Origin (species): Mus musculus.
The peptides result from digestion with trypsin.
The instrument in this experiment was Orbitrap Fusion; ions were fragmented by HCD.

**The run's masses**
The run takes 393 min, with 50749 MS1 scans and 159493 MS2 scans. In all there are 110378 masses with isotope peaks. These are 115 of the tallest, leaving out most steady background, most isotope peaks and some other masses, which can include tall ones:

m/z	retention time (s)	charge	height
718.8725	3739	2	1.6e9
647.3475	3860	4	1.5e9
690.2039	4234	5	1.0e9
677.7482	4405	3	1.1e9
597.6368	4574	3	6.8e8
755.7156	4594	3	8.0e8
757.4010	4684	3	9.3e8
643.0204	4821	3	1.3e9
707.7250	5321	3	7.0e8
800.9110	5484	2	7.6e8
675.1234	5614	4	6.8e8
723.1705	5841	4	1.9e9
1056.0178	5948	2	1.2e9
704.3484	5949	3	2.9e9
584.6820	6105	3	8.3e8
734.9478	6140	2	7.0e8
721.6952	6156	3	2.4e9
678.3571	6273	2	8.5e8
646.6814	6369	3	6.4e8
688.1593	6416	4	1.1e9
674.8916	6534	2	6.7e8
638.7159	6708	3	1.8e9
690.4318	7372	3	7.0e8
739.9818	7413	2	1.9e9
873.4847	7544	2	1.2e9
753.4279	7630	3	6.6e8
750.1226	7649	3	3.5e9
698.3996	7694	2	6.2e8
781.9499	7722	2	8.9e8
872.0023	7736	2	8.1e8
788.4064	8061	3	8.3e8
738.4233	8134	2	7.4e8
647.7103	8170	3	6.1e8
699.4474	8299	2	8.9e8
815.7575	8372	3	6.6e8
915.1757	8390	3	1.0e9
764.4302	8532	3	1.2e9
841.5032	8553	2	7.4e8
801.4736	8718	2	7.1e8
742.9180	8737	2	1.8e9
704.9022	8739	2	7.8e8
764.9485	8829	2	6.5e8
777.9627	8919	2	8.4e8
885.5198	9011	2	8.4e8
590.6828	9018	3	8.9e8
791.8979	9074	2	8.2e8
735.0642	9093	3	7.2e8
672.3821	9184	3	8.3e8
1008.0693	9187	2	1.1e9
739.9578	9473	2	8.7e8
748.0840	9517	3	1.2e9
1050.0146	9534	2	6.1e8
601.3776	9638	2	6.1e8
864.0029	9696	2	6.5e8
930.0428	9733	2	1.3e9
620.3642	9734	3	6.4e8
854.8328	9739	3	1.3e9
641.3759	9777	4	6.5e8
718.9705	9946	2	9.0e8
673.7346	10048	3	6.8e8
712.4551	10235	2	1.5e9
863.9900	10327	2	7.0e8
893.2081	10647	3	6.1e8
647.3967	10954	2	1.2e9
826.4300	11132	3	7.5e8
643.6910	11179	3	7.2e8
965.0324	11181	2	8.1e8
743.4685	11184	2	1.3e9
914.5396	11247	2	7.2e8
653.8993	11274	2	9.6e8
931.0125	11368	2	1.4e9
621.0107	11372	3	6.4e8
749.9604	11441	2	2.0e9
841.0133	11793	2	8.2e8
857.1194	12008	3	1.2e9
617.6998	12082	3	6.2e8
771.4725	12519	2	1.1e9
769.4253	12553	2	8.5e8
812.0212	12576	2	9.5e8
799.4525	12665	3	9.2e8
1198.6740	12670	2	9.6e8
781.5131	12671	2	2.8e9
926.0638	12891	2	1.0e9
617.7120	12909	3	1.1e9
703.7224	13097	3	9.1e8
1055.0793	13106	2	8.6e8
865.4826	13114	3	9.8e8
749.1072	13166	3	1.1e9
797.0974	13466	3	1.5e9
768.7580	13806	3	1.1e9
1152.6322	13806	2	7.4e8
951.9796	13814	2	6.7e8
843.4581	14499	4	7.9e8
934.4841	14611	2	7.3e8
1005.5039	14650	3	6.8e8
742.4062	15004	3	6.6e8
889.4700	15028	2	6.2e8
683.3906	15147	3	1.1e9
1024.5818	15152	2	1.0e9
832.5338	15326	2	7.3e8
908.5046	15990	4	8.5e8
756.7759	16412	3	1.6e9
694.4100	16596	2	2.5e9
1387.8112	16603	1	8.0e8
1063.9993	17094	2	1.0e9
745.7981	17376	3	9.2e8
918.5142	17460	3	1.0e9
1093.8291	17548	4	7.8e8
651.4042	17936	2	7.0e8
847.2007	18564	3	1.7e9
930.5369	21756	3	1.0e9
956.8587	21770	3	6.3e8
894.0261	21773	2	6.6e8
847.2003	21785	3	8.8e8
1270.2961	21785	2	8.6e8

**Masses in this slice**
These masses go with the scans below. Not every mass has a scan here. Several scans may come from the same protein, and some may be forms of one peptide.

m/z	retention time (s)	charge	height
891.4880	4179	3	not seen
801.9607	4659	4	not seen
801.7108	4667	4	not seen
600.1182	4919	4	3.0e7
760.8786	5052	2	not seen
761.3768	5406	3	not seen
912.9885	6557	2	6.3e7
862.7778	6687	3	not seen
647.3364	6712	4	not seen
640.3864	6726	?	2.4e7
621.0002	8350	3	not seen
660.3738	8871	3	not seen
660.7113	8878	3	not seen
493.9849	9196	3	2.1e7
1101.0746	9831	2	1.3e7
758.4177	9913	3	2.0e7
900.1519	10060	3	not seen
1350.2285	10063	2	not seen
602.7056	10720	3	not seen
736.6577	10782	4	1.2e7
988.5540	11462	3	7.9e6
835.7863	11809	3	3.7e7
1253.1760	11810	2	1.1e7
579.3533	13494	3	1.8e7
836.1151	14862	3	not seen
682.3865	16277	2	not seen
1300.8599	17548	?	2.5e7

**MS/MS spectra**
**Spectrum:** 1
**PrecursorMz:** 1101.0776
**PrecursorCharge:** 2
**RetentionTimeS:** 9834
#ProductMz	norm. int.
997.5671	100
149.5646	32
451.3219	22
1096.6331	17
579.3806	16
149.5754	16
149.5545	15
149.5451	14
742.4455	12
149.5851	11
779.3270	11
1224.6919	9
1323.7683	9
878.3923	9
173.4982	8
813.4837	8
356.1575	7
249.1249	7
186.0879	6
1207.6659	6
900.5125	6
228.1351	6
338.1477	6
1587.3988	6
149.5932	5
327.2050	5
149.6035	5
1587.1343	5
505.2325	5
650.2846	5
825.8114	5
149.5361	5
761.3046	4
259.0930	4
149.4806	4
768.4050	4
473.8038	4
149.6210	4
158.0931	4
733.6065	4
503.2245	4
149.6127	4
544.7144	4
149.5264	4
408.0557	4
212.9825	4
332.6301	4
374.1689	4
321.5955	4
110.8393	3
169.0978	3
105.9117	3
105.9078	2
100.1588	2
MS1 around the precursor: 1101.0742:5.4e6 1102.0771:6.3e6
Suggested sequence: NASTFEEVVQVPSAYQK[TMTpro]
Assignment confidence: confident, 99%
Also possible: n/a
From: Src substrate cortactin (Cttn, Q60598)
Fragment matches:
ion	m/z
a_2	158.0931
b_2	186.0879
internal VQ	228.1351
internal TF	249.1249
internal EE	259.0930
internal VVQ	327.2050
b_4-H2O	356.1575
b_4	374.1689
y_1	451.3219
b_5-H2O	503.2245
internal FEEV	505.2325
y_2	579.3806
b_6	650.2846
y_3	742.4455
b_7	779.3270
y_4	813.4837
b_8	878.3923
y_5	900.5125
y_6	997.5671
y_7	1096.6331
y_8-NH3	1207.6659
y_8	1224.6919
y_9	1323.7683

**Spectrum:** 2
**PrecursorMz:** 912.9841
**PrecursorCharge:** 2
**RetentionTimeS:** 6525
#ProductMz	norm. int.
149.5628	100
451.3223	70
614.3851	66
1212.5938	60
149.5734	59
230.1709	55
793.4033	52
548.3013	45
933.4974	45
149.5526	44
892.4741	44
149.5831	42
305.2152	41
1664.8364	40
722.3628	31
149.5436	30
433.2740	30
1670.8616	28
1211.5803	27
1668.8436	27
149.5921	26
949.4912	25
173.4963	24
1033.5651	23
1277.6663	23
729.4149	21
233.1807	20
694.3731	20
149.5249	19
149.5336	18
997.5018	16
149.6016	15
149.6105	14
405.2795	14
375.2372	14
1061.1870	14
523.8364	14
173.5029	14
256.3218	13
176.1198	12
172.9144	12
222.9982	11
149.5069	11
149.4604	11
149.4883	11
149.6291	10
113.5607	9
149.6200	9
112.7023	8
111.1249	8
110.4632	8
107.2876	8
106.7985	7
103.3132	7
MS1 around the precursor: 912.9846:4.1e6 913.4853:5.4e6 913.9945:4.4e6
Suggested sequence: [TMTpro]-QDSSAVGFDYK[TMTpro]
Assignment confidence: confident, 99%
Also possible: n/a
From: Src substrate cortactin (Cttn, Q60598)
Fragment matches:
ion	m/z
whole tag	305.2152
a_1	405.2795
b_1	433.2740
y_1	451.3223
b_2	548.3013
y_2	614.3851
a_4	694.3731
b_4	722.3628
y_3	729.4149
b_5	793.4033
b_6	892.4741
y_5	933.4974
b_7	949.4912
b_9	1211.5803
y_9	1277.6663

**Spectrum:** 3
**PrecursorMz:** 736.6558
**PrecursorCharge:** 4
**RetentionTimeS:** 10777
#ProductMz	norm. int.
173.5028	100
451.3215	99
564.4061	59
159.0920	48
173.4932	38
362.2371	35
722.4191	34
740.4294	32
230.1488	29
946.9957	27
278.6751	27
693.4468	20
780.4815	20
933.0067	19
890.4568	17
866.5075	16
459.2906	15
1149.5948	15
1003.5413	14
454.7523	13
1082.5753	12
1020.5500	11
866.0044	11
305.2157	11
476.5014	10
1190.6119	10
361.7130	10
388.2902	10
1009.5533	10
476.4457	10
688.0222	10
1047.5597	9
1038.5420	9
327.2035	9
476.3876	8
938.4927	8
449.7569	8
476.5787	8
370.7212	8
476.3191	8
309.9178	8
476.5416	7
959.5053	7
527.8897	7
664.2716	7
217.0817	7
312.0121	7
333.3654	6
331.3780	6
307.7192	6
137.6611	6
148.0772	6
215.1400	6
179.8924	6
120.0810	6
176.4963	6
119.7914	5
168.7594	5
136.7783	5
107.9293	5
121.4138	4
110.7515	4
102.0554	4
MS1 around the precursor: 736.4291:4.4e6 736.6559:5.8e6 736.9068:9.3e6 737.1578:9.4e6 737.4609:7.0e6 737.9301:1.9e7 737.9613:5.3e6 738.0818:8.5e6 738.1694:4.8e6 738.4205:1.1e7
Suggested sequence: [TMTpro]-GPPPSWASEPERPSILSASELK[TMTpro]
Assignment confidence: confident, 99%
Also possible: n/a
From: Protein PRRC2C (Prrc2c, Q3TLH4)
Fragment matches:
ion	m/z
imm E	102.0554
imm W	159.0920
internal SE	217.0817
whole tag	305.2157
b_1	362.2371
y_1	451.3215
b_2	459.2906
y_2	564.4061
y_3	693.4468
b_5-H2O	722.4191
b_5	740.4294
y_4	780.4815
y_13²⁺	866.0044
y_13²⁺+i	866.5075
b_14²⁺	890.4568
b_15-NH3²⁺	938.4927
b_15²⁺	946.9957
b_16²⁺	1003.5413
y_16²⁺	1009.5533
b_17-NH3²⁺	1038.5420
b_18²⁺	1082.5753
b_20²⁺	1190.6119

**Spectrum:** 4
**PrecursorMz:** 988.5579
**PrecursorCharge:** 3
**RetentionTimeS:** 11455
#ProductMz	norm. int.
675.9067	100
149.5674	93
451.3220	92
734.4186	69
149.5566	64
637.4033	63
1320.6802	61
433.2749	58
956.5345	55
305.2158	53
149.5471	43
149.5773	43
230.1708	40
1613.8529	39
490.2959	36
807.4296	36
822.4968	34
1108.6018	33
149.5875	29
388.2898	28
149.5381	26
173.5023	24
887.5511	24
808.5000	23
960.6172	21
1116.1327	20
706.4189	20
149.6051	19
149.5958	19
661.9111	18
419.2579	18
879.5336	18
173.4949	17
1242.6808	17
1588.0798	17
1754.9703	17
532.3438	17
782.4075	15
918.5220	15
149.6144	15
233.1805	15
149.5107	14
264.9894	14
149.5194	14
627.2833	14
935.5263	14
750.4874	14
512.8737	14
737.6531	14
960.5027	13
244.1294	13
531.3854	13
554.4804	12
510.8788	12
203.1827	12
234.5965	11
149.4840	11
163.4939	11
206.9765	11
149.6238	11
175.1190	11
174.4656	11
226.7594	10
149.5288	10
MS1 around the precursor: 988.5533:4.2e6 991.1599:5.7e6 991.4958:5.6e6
Suggested sequence: [TMTpro]-QGPFPSK[TMTpro]PPVPDNDEIWK[TMTpro]
Assignment confidence: confident, 99%
Also possible: n/a
From: Protein PRRC2C (Prrc2c, Q3TLH4)
Fragment matches:
ion	m/z
whole tag	305.2158
b_1	433.2749
y_1	451.3220
b_2	490.2959
y_2	637.4033
b_7²⁺	675.9067
a_4	706.4189
b_4	734.4186
y_3	750.4874
y_11²⁺	807.4296
b_10²⁺	822.4968
y_4	879.5336
y_6	1108.6018
y_8	1320.6802
y_11	1613.8529

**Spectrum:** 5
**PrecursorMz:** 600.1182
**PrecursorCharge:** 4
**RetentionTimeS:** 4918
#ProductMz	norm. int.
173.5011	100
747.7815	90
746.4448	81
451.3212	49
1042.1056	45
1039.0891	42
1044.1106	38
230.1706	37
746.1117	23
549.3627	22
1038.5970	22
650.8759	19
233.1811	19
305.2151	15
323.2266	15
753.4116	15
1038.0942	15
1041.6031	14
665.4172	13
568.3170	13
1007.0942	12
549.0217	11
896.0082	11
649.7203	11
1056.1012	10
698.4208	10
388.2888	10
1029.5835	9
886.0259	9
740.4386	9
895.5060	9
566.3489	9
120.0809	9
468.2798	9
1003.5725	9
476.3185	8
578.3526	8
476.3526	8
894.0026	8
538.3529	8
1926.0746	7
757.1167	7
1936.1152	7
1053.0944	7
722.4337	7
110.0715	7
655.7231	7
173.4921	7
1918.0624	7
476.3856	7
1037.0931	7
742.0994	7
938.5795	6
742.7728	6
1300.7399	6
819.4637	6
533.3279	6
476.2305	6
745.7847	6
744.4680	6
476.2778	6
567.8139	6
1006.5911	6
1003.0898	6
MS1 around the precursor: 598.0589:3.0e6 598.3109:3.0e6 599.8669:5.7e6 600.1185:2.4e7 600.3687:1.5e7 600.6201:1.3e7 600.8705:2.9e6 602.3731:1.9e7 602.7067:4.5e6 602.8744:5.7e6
Suggested sequence: [TMTpro]-YGIDK[TMTpro]DK[TMTpro]VDK[TMTpro]
Assignment confidence: confident, 99%
Also possible: n/a
From: Src substrate cortactin (Cttn, Q60598)
Fragment matches:
ion	m/z
whole tag	305.2151
y_1	451.3212
b_1	468.2798
y_6³⁺	549.0217
y_4²⁺	549.3627
y_2	566.3489
b_7³⁺	578.3526
b_9³⁺	649.7203
b_6²⁺	650.8759
y_3	665.4172
b_4	753.4116
b_6	1300.7399

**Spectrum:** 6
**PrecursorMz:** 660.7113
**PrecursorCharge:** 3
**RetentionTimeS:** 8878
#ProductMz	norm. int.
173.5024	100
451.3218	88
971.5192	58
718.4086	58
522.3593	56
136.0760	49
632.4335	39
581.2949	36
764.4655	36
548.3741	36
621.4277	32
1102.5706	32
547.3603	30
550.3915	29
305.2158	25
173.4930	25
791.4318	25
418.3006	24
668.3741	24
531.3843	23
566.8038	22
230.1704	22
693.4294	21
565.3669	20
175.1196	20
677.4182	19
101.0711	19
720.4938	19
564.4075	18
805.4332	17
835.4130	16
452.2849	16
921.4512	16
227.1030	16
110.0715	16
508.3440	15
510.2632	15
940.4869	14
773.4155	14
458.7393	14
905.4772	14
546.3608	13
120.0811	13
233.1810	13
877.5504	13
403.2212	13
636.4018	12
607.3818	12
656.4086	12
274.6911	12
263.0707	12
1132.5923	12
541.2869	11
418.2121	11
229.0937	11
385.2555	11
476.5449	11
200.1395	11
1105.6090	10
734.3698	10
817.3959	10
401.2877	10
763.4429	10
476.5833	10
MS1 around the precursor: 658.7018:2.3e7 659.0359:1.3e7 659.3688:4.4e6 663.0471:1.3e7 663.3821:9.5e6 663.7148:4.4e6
Suggested sequence: [TMTpro]-FLQALPAEHGPEPLR picked at isotope +1
Assignment confidence: probable, 90%
Also possible: n/a
From: Chromodomain-helicase-DNA-binding protein 1-like (Chd1l, Q9CXF7)
Fragment matches:
ion	m/z
imm Q	101.0711
imm H	110.0715
imm F	120.0811
y_1	175.1196
whole tag	305.2158
y_3	385.2555
y_7²⁺	403.2212
b_1	452.2849
y_8-H2O²⁺	458.7393
b_2-H2O	547.3603
b_2	565.3669
y_6	668.3741
b_3	693.4294
b_4	764.4655
y_7	805.4332
b_5	877.5504
y_10	1102.5706

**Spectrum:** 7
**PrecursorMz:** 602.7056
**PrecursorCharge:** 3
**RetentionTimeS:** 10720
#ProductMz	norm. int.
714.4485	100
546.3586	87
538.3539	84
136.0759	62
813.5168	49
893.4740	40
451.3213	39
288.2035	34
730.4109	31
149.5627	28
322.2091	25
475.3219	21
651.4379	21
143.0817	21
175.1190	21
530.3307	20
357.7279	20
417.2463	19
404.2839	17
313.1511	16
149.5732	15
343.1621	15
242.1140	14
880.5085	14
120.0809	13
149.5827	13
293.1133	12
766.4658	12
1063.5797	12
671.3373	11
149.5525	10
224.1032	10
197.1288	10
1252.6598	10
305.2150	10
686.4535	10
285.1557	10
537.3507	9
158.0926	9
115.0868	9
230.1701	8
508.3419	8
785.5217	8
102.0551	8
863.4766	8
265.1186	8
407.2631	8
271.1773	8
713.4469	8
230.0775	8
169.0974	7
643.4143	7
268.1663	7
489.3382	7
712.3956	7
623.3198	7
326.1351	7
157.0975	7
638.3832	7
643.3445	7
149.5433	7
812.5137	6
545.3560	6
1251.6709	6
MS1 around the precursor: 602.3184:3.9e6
Suggested sequence: [TMTpro]-VAAPAVLNDISK[TMTpro]
Assignment confidence: confident, 99%
Also possible: n/a
From: Protein PRRC2C (Prrc2c, Q3TLH4)
Fragment matches:
ion	m/z
internal PAV	268.1663
whole tag	305.2150
internal LND	343.1621
b_1	404.2839
y_1	451.3213
b_2	475.3219
y_2	538.3539
b_3	546.3586
b_4	643.4143
y_3	651.4379
a_5	686.4535
b_5	714.4485
y_4	766.4658
a_6	785.5217
b_6	813.5168
y_5-NH3	863.4766
y_5	880.5085

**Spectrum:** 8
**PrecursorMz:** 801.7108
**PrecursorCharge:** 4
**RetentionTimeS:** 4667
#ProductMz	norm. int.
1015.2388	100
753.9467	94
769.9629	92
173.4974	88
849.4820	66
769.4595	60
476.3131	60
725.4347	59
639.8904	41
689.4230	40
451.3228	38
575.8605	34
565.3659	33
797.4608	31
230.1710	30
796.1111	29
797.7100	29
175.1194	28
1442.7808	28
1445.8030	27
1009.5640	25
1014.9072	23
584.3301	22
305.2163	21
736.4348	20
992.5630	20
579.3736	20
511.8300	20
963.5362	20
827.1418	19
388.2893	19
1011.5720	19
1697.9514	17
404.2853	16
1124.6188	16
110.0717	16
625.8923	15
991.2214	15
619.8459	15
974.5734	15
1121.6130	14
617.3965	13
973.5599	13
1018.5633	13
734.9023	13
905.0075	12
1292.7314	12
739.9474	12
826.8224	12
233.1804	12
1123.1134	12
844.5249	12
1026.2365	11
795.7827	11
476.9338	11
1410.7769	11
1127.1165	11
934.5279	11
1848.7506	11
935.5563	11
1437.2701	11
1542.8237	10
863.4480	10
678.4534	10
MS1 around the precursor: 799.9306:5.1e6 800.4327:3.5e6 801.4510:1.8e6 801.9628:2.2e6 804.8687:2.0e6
Suggested sequence: [TMTpro]-VK[TMTpro]DAQQVEPEGQEK[TMTpro]PSPAVVR
Assignment confidence: confident, 99%
Also possible: n/a
From: Protein PRRC2C (Prrc2c, Q3TLH4)
Fragment matches:
ion	m/z
y_1	175.1194
whole tag	305.2163
b_1	404.2853
b_3²⁺	476.3131
b_4²⁺	511.8300
b_5²⁺	575.8605
y_8²⁺	579.3736
b_6²⁺	639.8904
b_7²⁺	689.4230
y_7	725.4347
y_11²⁺	736.4348
b_8²⁺	753.9467
precursor-NH3⁴⁺	797.4608
precursor-NH3⁴⁺+i	797.7100
b_14³⁺	827.1418
y_13²⁺	849.4820
y_14-H2O²⁺	905.0075
y_15²⁺	963.5362
y_16-H2O²⁺	1018.5633
y_18²⁺	1127.1165
y_13	1697.9514
Probably mixed in: [TMTpro]-QALLNEHGATQEQLNK[TMTpro], 3+, precursor 801.45. Ions: y_1 451.3228, y_2 565.3659, b_3 617.3965, y_3 678.4534, b_5 844.5249, y_5 935.5563

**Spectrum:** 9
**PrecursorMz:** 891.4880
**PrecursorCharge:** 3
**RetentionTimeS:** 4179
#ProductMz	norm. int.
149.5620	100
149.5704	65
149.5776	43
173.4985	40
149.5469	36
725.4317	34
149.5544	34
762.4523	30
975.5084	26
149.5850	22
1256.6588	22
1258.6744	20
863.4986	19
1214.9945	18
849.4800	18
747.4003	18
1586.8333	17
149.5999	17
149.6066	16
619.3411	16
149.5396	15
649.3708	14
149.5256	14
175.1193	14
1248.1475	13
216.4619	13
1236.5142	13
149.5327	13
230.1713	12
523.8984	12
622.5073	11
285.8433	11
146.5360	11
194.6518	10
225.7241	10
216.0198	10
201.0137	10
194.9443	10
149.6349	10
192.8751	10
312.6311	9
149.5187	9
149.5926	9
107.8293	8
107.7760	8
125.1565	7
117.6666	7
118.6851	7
Against scan 8, the neutral mass is about 531.37 Da lighter. Shared peaks include scan 8's y_1, y_7 and y_13²⁺.
Suggested sequence: [TMTpro]-DAQQVEPEGQEK[TMTpro]PSPAVVR
Assignment confidence: likely, 80%
Also possible: n/a
From: Protein PRRC2C (Prrc2c, Q3TLH4), if the peptide is right
Fragment matches:
ion	m/z
y_1	175.1193
b_3	619.3411
y_7	725.4317
b_4	747.4003
y_13²⁺	849.4800
b_6	975.5084

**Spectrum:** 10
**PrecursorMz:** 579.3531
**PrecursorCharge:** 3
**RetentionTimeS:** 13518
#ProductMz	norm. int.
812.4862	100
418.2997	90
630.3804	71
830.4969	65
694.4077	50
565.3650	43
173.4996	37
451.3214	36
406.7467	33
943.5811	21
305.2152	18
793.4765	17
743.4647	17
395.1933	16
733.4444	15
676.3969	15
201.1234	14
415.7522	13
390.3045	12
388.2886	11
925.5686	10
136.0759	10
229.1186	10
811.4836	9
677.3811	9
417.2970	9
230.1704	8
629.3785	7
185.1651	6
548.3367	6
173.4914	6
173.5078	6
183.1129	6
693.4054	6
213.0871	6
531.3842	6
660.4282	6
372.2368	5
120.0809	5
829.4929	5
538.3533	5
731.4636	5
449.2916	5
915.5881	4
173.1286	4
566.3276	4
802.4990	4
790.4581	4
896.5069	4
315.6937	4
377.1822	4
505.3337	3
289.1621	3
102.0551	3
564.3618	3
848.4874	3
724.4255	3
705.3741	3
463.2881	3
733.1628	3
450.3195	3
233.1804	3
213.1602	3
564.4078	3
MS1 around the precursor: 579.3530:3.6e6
Suggested sequence: [TMTpro]-LPDLSLVENK[TMTpro]
Assignment confidence: confident, 99%
Also possible: n/a
From: Protein PRRC2C (Prrc2c, Q3TLH4)
Fragment matches:
ion	m/z
imm E	102.0551
internal LS-CO	173.1286
internal LS-H2O	183.1129
internal LV-CO	185.1651
internal LS	201.1234
internal PD	213.0871
internal LV	213.1602
internal DL	229.1186
whole tag	305.2152
a_1	390.3045
b_1	418.2997
y_1	451.3214
y_2-NH3	548.3367
y_2	565.3650
b_3	630.3804
y_3-H2O	676.3969
y_3-NH3	677.3811
y_3	694.4077
b_4	743.4647
y_4	793.4765
a_5	802.4990
b_5-H2O	812.4862
b_5	830.4969
a_6	915.5881
b_6-H2O	925.5686
b_6	943.5811

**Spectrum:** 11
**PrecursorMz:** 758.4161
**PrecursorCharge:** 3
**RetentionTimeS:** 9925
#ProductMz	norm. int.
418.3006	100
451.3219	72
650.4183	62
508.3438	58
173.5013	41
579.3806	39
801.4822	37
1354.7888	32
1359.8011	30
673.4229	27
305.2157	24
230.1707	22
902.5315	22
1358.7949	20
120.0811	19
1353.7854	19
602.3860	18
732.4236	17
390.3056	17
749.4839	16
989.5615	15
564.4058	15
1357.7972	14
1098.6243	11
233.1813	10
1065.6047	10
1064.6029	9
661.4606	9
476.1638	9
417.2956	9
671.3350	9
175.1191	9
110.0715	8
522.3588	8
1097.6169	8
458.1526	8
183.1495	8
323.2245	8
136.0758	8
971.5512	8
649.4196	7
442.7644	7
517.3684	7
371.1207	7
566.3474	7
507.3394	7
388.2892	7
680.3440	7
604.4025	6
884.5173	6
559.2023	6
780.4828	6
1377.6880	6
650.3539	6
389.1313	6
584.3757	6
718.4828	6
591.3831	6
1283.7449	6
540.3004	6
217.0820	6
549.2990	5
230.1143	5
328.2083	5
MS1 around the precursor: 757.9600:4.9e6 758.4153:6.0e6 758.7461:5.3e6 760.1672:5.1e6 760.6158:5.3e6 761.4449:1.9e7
Suggested sequence: [TMTpro]-LPSAQTSN[Deamidated]GTDFVAAGK[TMTpro]
Assignment confidence: probable, 85%
Also possible: n/a
From: Protein PRRC2C (Prrc2c, Q3TLH4)
Fragment matches:
ion	m/z
imm F	120.0811
internal TD	217.0820
internal QT	230.1143
whole tag	305.2157
internal N[Deamidated]GTD	389.1313
a_1	390.3056
b_1	418.3006
y_1	451.3219
y_2	508.3438
y_3	579.3806
b_3-H2O	584.3757
b_3	602.3860
y_4	650.4183
b_4	673.4229
y_5	749.4839
b_5	801.4822
b_6-H2O	884.5173
b_6	902.5315
b_7-H2O	971.5512
b_7	989.5615
b_11	1377.6880

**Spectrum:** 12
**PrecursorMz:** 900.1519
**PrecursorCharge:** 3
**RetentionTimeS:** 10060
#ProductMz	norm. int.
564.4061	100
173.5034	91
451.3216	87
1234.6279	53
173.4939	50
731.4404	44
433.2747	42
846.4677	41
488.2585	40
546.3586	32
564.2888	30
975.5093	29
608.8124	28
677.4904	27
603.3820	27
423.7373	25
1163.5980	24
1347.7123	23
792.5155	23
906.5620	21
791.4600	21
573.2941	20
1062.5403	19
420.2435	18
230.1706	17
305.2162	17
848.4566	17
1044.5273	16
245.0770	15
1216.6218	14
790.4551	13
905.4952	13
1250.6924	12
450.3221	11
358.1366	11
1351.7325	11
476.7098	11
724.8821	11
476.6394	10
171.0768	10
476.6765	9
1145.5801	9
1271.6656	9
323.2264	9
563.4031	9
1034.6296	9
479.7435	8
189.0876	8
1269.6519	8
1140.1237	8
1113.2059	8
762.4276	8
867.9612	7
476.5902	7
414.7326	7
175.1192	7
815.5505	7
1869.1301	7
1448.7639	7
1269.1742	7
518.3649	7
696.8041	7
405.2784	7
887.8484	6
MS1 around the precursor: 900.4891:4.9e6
Suggested sequence: [TMTpro]-QLGQDESTAITSEQNDILK[TMTpro]
Assignment confidence: confident, 99%
Also possible: n/a
From: Protein PRRC2C (Prrc2c, Q3TLH4)
Fragment matches:
ion	m/z
internal ST-H2O	171.0768
internal ST	189.0876
internal DE	245.0770
whole tag	305.2162
internal QND	358.1366
a_1	405.2784
b_1	433.2747
y_1	451.3216
a_2	518.3649
b_2	546.3586
y_2	564.4061
b_3	603.3820
y_3	677.4904
b_4	731.4404
y_4	792.5155
b_5	846.4677
y_5	906.5620
b_6	975.5093
y_6	1034.6296
b_7-H2O	1044.5273
b_7	1062.5403
b_8-H2O	1145.5801
b_8	1163.5980
b_9-H2O	1216.6218
b_9	1234.6279
y_8	1250.6924
b_10	1347.7123
y_9	1351.7325
b_11	1448.7639

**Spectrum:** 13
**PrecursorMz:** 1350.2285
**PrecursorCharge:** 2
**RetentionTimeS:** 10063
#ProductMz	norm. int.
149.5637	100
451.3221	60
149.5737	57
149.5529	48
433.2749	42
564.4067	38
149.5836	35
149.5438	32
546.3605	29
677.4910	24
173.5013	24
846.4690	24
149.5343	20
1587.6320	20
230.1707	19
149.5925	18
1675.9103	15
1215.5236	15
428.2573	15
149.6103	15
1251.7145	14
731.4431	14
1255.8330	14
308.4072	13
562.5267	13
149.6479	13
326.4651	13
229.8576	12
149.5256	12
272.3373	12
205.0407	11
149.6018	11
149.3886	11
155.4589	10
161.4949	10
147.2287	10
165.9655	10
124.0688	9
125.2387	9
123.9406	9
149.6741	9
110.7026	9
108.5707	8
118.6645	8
Suggested sequence: [TMTpro]-QLGQDESTAITSEQNDILK[TMTpro] picked at isotope +1
Assignment confidence: probable, 90%
Also possible: n/a
From: Protein PRRC2C (Prrc2c, Q3TLH4)
Fragment matches:
ion	m/z
b_1	433.2749
y_1	451.3221
b_2	546.3605
y_2	564.4067
y_3	677.4910
b_4	731.4431
b_5	846.4690

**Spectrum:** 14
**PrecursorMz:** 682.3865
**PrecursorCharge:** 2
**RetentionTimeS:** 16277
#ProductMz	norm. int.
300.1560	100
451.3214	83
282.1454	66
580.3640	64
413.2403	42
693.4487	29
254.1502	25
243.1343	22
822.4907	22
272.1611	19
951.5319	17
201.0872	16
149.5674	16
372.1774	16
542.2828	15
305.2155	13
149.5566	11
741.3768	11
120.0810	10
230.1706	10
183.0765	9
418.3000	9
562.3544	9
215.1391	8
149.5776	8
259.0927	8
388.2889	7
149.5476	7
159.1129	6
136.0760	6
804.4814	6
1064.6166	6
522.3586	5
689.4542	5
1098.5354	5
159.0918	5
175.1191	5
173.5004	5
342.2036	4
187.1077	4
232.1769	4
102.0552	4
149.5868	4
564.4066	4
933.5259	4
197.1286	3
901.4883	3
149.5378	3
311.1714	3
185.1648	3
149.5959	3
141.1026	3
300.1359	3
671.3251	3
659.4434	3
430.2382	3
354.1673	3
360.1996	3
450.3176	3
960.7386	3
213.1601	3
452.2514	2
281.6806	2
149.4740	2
Suggested sequence: [Acetyl]-SAWQRLEK[TMTpro]
Assignment confidence: possible, 50%
Also possible: n/a
From: Predicted gene 5799 (Gm5799, A0AA74KUR8), if the peptide is right
Fragment matches:
ion	m/z
a_1	102.0552
imm W	159.0918
b_2-H2O	183.0765
b_2	201.0872
whole tag	305.2155
y_1	451.3214
internal AWQR	542.2828
y_2-H2O	562.3544
y_2	580.3640
b_5	671.3251
y_3	693.4487

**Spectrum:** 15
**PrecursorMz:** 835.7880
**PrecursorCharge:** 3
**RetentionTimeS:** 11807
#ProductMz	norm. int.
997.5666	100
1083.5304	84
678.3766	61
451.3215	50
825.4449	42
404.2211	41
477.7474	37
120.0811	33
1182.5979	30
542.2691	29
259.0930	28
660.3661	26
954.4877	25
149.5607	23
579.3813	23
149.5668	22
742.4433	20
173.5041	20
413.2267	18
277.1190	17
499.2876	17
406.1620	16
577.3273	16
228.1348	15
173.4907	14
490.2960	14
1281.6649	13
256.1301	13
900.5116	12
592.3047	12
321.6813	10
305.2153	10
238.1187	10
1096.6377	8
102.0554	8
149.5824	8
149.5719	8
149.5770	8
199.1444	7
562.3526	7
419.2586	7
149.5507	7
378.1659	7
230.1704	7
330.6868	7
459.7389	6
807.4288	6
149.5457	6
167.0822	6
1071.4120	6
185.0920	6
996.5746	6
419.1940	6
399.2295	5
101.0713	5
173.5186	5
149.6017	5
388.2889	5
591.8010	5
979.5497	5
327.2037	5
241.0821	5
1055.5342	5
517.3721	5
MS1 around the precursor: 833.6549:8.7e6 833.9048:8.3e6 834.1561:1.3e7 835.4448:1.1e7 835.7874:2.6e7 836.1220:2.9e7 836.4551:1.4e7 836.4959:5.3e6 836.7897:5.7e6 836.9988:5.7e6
Relative to scan 1, the neutral mass is about 304.20 Da heavier. Shared peaks include that scan's y_1, y_2, y_3, y_5, y_6 and y_7. Moved by the same mass: scan 1's b_2 to 490.2960, b_4 to 678.3766, b_6 to 954.4877, b_7 to 1083.5304, b_8 to 1182.5979.
Suggested sequence: [TMTpro]-NASTFEEVVQVPSAYQK[TMTpro]
Assignment confidence: confident, 99%
Also possible: n/a
From: Src substrate cortactin (Cttn, Q60598)
Fragment matches:
ion	m/z
imm Q	101.0713
imm E	102.0554
imm F	120.0811
internal PS-H2O	167.0822
internal PS	185.0920
internal VV	199.1444
internal VQ	228.1348
internal PSA-H2O	238.1187
internal EE-H2O	241.0821
internal PSA	256.1301
internal EE	259.0930
internal FE	277.1190
whole tag	305.2153
internal VVQ	327.2037
internal TFE	378.1659
internal FEE	406.1620
internal PSAY	419.1940
b_1	419.2586
y_1	451.3215
b_2	490.2960
y_6²⁺	499.2876
y_2-NH3	562.3526
b_3	577.3273
y_2	579.3813
b_4-H2O	660.3661
b_4	678.3766
y_3	742.4433
b_5-H2O	807.4288
b_5	825.4449
y_5	900.5116
b_6	954.4877
y_6-H2O	979.5497
y_6	997.5666
a_7	1055.5342
b_7	1083.5304
y_7	1096.6377
b_8	1182.5979
b_9	1281.6649

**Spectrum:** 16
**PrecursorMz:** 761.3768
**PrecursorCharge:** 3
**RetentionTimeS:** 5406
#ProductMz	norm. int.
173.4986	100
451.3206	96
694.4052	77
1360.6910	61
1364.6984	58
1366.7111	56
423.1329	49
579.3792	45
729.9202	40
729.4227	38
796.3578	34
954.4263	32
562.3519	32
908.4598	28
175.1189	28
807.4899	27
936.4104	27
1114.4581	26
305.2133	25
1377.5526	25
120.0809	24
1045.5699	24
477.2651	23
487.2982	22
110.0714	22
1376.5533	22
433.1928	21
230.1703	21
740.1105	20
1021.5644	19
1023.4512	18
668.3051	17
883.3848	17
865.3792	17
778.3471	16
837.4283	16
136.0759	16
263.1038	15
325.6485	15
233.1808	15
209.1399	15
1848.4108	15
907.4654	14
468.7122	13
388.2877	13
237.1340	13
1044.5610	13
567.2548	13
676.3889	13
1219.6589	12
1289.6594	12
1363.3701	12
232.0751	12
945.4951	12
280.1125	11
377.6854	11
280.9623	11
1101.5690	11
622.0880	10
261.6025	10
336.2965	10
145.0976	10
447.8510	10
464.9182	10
Suggested sequence: HVDTNTQSAC[Carbamidomethyl]FDVIDQK[TMTpro]
Assignment confidence: confident, 99%
Also possible: n/a
From: Protein PRRC2C (Prrc2c, Q3TLH4)
Fragment matches:
ion	m/z
imm H	110.0714
imm F	120.0809
a_2	209.1399
internal AC[Carbamidomethyl]	232.0751
b_2	237.1340
internal FD	263.1038
whole tag	305.2133
b_6-H2O²⁺	325.6485
internal C[Carbamidomethyl]FD	423.1329
b_8-H2O²⁺	433.1928
y_1	451.3206
b_9-H2O²⁺	468.7122
y_2-NH3	562.3519
b_5	567.2548
y_2	579.3792
b_6	668.3051
y_3-H2O	676.3889
y_3	694.4052
b_7-H2O	778.3471
b_7	796.3578
y_4	807.4899
b_8-H2O	865.3792
b_8	883.3848
b_9-H2O	936.4104
b_9	954.4263
b_10	1114.4581
b_12	1376.5533
b_12+i	1377.5526

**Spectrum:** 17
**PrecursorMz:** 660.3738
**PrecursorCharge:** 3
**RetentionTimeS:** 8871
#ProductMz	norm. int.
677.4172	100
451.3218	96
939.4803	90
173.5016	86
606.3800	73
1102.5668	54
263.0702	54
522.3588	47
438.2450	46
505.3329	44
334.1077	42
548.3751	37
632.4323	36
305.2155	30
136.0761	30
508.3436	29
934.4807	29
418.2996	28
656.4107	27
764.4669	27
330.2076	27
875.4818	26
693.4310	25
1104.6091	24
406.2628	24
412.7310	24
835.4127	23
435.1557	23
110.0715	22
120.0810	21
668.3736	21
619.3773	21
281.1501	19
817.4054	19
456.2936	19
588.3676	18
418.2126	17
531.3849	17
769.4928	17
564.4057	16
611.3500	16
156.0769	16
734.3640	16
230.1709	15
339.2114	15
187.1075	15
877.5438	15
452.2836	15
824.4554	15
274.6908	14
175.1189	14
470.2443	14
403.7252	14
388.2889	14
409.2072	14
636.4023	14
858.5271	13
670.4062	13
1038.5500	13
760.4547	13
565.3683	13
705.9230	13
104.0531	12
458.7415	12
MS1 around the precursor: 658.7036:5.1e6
Suggested sequence: [TMTpro]-FLQALPAEHGPEPLR
Assignment confidence: confident, 99%
Also possible: n/a
From: Chromodomain-helicase-DNA-binding protein 1-like (Chd1l, Q9CXF7)
Fragment matches:
ion	m/z
imm H	110.0715
imm F	120.0810
y_1	175.1189
whole tag	305.2155
b_1	452.2836
y_8-H2O²⁺	458.7415
b_2	565.3683
y_5	611.3500
y_6	668.3736
b_3	693.4310
b_4	764.4669
b_5	877.5438
y_8	934.4807
y_10	1102.5668

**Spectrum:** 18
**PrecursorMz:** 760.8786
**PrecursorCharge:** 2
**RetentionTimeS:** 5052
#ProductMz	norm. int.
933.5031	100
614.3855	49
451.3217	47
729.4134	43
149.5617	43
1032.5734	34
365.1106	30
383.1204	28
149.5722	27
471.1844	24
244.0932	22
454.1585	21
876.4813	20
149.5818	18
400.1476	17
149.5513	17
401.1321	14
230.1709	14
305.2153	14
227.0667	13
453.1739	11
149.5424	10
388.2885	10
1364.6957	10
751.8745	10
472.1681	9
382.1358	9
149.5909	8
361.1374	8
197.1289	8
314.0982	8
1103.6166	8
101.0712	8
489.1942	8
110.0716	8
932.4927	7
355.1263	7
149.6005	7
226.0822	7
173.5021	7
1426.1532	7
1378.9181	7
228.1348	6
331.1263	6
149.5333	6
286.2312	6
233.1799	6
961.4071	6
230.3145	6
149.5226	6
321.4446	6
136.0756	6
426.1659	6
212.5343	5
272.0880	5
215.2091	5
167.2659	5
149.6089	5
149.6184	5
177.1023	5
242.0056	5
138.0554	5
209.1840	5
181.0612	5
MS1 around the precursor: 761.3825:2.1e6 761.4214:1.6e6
Compared with scan 2, the neutral mass is about 304.21 Da lighter. Recurring here: that scan's y_1, y_2, y_3 and y_5. Shifted by that mass: that scan's b_2 to 244.0932, b_5 to 489.1942.
Suggested sequence: QDSSAVGFDYK[TMTpro]
Assignment confidence: confident, 99%
Also possible: n/a
From: Src substrate cortactin (Cttn, Q60598)
Fragment matches:
ion	m/z
a_1	101.0712
imm Y	136.0756
b_2-H2O	226.0822
b_2-NH3	227.0667
internal AVG	228.1348
b_2	244.0932
whole tag	305.2153
b_3-NH3	314.0982
b_3	331.1263
internal DSSA	361.1374
b_4-H2O	400.1476
b_4-NH3	401.1321
internal FDY	426.1659
y_1	451.3217
b_5-H2O	471.1844
b_5-NH3	472.1681
b_5	489.1942
y_2	614.3855
y_3	729.4134
precursor-H2O²⁺	751.8745
y_4	876.4813
y_5	933.5031
y_6	1032.5734
y_7	1103.6166

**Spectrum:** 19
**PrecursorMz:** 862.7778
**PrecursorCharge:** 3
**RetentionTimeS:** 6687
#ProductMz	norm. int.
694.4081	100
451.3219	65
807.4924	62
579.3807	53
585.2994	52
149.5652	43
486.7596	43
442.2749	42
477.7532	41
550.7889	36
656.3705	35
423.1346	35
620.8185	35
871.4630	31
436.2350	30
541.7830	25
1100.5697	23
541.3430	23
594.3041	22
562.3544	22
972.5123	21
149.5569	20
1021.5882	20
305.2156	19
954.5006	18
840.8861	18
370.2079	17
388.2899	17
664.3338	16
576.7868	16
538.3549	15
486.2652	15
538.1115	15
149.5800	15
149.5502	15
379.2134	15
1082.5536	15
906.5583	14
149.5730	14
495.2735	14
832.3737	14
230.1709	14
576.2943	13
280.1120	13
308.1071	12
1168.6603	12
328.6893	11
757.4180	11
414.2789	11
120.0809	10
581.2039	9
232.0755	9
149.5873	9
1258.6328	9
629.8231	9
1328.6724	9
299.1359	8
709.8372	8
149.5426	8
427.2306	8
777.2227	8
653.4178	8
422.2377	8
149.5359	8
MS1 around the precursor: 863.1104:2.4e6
Against scan 16, this peptide measures about 304.20 Da heavier. Shared peaks include that scan's y_1, y_2, y_3 and y_4. Moved by the same mass: scan 16's b_2 to 541.3430, b_5 to 871.4630, b_6 to 972.5123, b_7 to 1100.5697, b_9 to 1258.6328.
Suggested sequence: [TMTpro]-HVDTNTQSAC[Carbamidomethyl]FDVIDQK[TMTpro]
Assignment confidence: confident, 99%
Also possible: n/a
From: Protein PRRC2C (Prrc2c, Q3TLH4)
Fragment matches:
ion	m/z
imm F	120.0809
internal AC[Carbamidomethyl]	232.0755
internal C[Carbamidomethyl]F-CO	280.1120
whole tag	305.2156
internal C[Carbamidomethyl]F	308.1071
b_3²⁺	328.6893
b_4-H2O²⁺	370.2079
b_4²⁺	379.2134
a_1	414.2789
internal C[Carbamidomethyl]FD	423.1346
b_5-H2O²⁺	427.2306
b_5²⁺	436.2350
b_1	442.2749
y_1	451.3219
b_6-H2O²⁺	477.7532
b_6²⁺	486.7596
b_2	541.3430
b_7-H2O²⁺	541.7830
b_7²⁺	550.7889
y_2-NH3	562.3544
y_2	579.3807
b_8-H2O²⁺	585.2994
b_8²⁺	594.3041
b_9-H2O²⁺	620.8185
b_9²⁺	629.8231
b_3	656.3705
y_3	694.4081
b_10²⁺	709.8372
b_4	757.4180
y_4	807.4924
b_12-NH3²⁺	832.3737
b_12²⁺	840.8861
b_5	871.4630
y_5	906.5583
b_6-H2O	954.5006
b_6	972.5123
y_6	1021.5882
b_7-H2O	1082.5536
b_7	1100.5697
y_7	1168.6603
b_9	1258.6328

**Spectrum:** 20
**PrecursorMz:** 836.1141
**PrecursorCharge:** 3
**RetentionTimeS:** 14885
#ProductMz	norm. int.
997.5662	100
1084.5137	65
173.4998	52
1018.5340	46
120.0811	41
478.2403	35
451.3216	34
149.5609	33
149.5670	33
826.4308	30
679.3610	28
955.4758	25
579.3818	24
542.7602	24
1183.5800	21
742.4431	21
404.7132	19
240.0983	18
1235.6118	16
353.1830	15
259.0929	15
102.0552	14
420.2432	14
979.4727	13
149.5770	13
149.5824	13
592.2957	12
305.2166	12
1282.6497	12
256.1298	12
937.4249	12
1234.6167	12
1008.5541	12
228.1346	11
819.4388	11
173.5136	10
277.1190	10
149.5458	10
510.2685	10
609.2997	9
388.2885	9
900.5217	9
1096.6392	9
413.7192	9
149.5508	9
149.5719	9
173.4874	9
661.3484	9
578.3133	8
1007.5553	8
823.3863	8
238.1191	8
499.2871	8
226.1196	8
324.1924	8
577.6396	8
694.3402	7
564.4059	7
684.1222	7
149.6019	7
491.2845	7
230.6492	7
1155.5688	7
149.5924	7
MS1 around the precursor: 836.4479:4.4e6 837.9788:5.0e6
Against scan 15, the neutral mass is about 0.98 Da heavier. Recurring here: that scan's y_1, y_2, y_3, y_5, y_6, y_6²⁺ and y_7. Shifted by that mass: that scan's b_1 to 420.2432, b_2 to 491.2845, b_3 to 578.3133, b_4 to 679.3610, b_5 to 826.4308.
Suggested sequence: [TMTpro]-N[Deamidated]ASTFEEVVQVPSAYQK[TMTpro]
Assignment confidence: confident, 99%
Also possible: n/a
From: Src substrate cortactin (Cttn, Q60598)
Fragment matches:
ion	m/z
imm E	102.0552
imm F	120.0811
internal VQ	228.1346
internal PSA-H2O	238.1191
internal PSA	256.1298
internal EE	259.0929
internal FE	277.1190
whole tag	305.2166
b_1	420.2432
y_1	451.3216
b_2	491.2845
y_6²⁺	499.2871
b_3	578.3133
y_2	579.3818
b_4-H2O	661.3484
b_4	679.3610
y_3	742.4431
b_5	826.4308
y_5	900.5217
b_6	955.4758
y_6	997.5662
b_7	1084.5137
y_7	1096.6392
b_8	1183.5800
b_9	1282.6497

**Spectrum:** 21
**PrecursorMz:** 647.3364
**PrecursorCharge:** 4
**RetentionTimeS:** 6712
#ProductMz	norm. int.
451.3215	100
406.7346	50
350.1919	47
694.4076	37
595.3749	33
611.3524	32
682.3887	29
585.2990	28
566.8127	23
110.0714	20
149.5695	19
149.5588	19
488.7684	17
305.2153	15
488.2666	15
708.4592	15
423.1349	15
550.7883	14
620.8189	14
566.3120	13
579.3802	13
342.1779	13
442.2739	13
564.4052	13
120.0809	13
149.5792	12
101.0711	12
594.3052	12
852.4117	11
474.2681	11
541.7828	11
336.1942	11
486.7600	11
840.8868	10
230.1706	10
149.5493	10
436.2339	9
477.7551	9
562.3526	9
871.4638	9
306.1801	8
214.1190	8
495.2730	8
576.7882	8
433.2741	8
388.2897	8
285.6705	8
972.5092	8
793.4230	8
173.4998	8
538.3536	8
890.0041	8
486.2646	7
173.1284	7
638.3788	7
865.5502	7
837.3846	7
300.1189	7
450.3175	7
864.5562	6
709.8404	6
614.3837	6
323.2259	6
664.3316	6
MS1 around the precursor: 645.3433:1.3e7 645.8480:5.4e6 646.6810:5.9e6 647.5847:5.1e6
Same neutral mass as scan 19, in a different charge state and at about the same time. Shared peaks include that scan's b_6²⁺, b_7²⁺, b_8²⁺, b_10²⁺, b_12²⁺, y_1, y_2 and y_3.
Suggested sequence: [TMTpro]-HVDTNTQSAC[Carbamidomethyl]FDVIDQK[TMTpro]
Assignment confidence: confident, 99%
Also possible: n/a
From: Protein PRRC2C (Prrc2c, Q3TLH4)
Fragment matches:
ion	m/z
imm Q	101.0711
imm H	110.0714
imm F	120.0809
whole tag	305.2153
internal C[Carbamidomethyl]FD	423.1349
b_5²⁺	436.2339
b_1	442.2739
y_1	451.3215
b_6-H2O²⁺	477.7551
b_6²⁺	486.7600
b_7-H2O²⁺	541.7828
b_7²⁺	550.7883
y_2-NH3	562.3526
y_2	579.3802
b_8-H2O²⁺	585.2990
b_8²⁺	594.3052
b_9-H2O²⁺	620.8189
y_3	694.4076
b_10²⁺	709.8404
b_12²⁺	840.8868
b_5	871.4638
b_6	972.5092

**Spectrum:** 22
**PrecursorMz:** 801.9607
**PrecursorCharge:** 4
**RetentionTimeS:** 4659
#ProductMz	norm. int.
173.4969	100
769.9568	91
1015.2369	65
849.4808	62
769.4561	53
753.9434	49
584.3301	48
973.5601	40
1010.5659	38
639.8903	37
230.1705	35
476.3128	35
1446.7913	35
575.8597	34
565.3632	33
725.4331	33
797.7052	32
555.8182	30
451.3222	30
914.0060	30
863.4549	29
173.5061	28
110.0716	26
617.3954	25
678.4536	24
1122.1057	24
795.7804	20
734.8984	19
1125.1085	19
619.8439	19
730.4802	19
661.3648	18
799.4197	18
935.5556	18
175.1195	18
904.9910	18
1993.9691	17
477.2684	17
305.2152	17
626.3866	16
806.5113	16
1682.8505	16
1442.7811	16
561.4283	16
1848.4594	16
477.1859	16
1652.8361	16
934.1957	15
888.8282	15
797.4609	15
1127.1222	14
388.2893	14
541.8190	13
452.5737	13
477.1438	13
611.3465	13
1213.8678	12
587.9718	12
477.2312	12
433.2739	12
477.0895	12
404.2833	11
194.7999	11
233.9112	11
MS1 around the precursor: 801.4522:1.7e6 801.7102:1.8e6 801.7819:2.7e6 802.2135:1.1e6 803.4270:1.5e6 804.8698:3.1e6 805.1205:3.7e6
Suggested sequence: [TMTpro]-VK[TMTpro]DAQQVEPEGQEK[TMTpro]PSPAVVR picked at isotope +1
Assignment confidence: probable, 90%
Also possible: n/a
From: Protein PRRC2C (Prrc2c, Q3TLH4)
Fragment matches:
ion	m/z
y_1	175.1195
whole tag	305.2152
b_1	404.2833
b_3²⁺	476.3128
b_5²⁺	575.8597
y_6-NH3	611.3465
internal K[TMTpro]PS	617.3954
b_6²⁺	639.8903
y_7	725.4331
b_8²⁺	753.9434
precursor-NH3⁴⁺	797.4609
precursor-NH3⁴⁺+i	797.7052
y_13²⁺	849.4808
y_14-H2O²⁺	904.9910
y_14²⁺	914.0060
y_20³⁺	934.1957
b_20³⁺	1010.5659
y_18²⁺	1127.1222

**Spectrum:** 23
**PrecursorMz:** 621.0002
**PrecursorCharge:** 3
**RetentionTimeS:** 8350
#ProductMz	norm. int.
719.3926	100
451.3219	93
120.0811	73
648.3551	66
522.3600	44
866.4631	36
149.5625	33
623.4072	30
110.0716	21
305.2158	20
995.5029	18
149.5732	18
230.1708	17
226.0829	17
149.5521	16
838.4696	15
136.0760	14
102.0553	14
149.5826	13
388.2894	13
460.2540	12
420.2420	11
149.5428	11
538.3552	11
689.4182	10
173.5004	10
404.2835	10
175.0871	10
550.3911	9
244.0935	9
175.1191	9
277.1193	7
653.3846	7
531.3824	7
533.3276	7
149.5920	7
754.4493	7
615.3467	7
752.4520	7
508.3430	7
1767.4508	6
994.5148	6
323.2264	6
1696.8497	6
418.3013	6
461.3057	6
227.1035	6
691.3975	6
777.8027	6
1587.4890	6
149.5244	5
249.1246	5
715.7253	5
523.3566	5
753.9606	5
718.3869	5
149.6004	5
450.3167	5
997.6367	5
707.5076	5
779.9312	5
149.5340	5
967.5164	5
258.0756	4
Suggested sequence: [TMTpro]-DLDAFENETAK[TMTpro]
Assignment confidence: confident, 99%
Also possible: n/a
From: Chromodomain-helicase-DNA-binding protein 1-like (Chd1l, Q9CXF7)
Fragment matches:
ion	m/z
imm E	102.0553
imm F	120.0811
internal EN-H2O	226.0829
internal EN	244.0935
internal FE-CO	249.1246
internal FE	277.1193
whole tag	305.2158
b_1	420.2420
y_1	451.3219
y_2	522.3600
b_2	533.3276
y_3	623.4072
b_3	648.3551
a_4	691.3975
b_4	719.3926
y_4	752.4520
a_5	838.4696
b_5	866.4631
a_6	967.5164
b_6	995.5029

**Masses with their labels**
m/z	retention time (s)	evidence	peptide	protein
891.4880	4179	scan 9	[TMTpro]-DAQQVEPEGQEK[TMTpro]PSPAVVR (uncertain)	Prrc2c, if the peptide is right
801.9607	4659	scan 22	[TMTpro]-VK[TMTpro]DAQQVEPEGQEK[TMTpro]PSPAVVR picked at isotope +1	Prrc2c
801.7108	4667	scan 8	[TMTpro]-VK[TMTpro]DAQQVEPEGQEK[TMTpro]PSPAVVR	Prrc2c
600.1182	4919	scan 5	[TMTpro]-YGIDK[TMTpro]DK[TMTpro]VDK[TMTpro]	Cttn
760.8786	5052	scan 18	QDSSAVGFDYK[TMTpro]	Cttn
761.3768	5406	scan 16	HVDTNTQSAC[Carbamidomethyl]FDVIDQK[TMTpro]	Prrc2c
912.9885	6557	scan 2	[TMTpro]-QDSSAVGFDYK[TMTpro]	Cttn
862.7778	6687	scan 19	[TMTpro]-HVDTNTQSAC[Carbamidomethyl]FDVIDQK[TMTpro]	Prrc2c
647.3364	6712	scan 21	[TMTpro]-HVDTNTQSAC[Carbamidomethyl]FDVIDQK[TMTpro]	Prrc2c
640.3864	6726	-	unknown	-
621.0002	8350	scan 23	[TMTpro]-DLDAFENETAK[TMTpro]	Chd1l
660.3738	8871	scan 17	[TMTpro]-FLQALPAEHGPEPLR	Chd1l
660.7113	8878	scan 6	[TMTpro]-FLQALPAEHGPEPLR picked at isotope +1	Chd1l
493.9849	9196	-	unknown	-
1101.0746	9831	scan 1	NASTFEEVVQVPSAYQK[TMTpro]	Cttn
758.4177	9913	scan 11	[TMTpro]-LPSAQTSN[Deamidated]GTDFVAAGK[TMTpro]	Prrc2c
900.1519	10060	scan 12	[TMTpro]-QLGQDESTAITSEQNDILK[TMTpro]	Prrc2c
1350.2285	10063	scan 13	[TMTpro]-QLGQDESTAITSEQNDILK[TMTpro] picked at isotope +1	Prrc2c
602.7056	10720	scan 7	[TMTpro]-VAAPAVLNDISK[TMTpro]	Prrc2c
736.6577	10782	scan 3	[TMTpro]-GPPPSWASEPERPSILSASELK[TMTpro]	Prrc2c
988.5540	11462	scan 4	[TMTpro]-QGPFPSK[TMTpro]PPVPDNDEIWK[TMTpro]	Prrc2c
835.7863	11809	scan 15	[TMTpro]-NASTFEEVVQVPSAYQK[TMTpro]	Cttn
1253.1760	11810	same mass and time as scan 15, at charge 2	[TMTpro]-NASTFEEVVQVPSAYQK[TMTpro]	Cttn
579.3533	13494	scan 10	[TMTpro]-LPDLSLVENK[TMTpro]	Prrc2c
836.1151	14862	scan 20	[TMTpro]-N[Deamidated]ASTFEEVVQVPSAYQK[TMTpro]	Cttn
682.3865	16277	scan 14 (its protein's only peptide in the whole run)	[Acetyl]-SAWQRLEK[TMTpro] (uncertain)	Predicted gene 5799 (A0AA74KUR8), if the peptide is right (rests on one peptide)
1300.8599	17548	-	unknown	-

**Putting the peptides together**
- Scans 1, 2, 5, 15, 18 and 20: 3 peptides of Src substrate cortactin (Cttn, Q60598). These scans cover residues 199-208, 280-290 and 320-336 of its 546 residues.
- Scans 3, 4, 7, 8, 10, 11, 12, 13, 16, 19, 21 and 22: 8 peptides of Protein PRRC2C (Prrc2c, Q3TLH4). These scans cover residues 198-216, 283-304, 430-447, 861-877, 1912-1928, 1948-1959, 2053-2062 and 2080-2100 of its 2846 residues. Scan 9 may belong here too.
- Scans 6, 17 and 23: 2 peptides of Chromodomain-helicase-DNA-binding protein 1-like (Chd1l, Q9CXF7). These scans cover residues 8-22 and 291-301 of its 900 residues.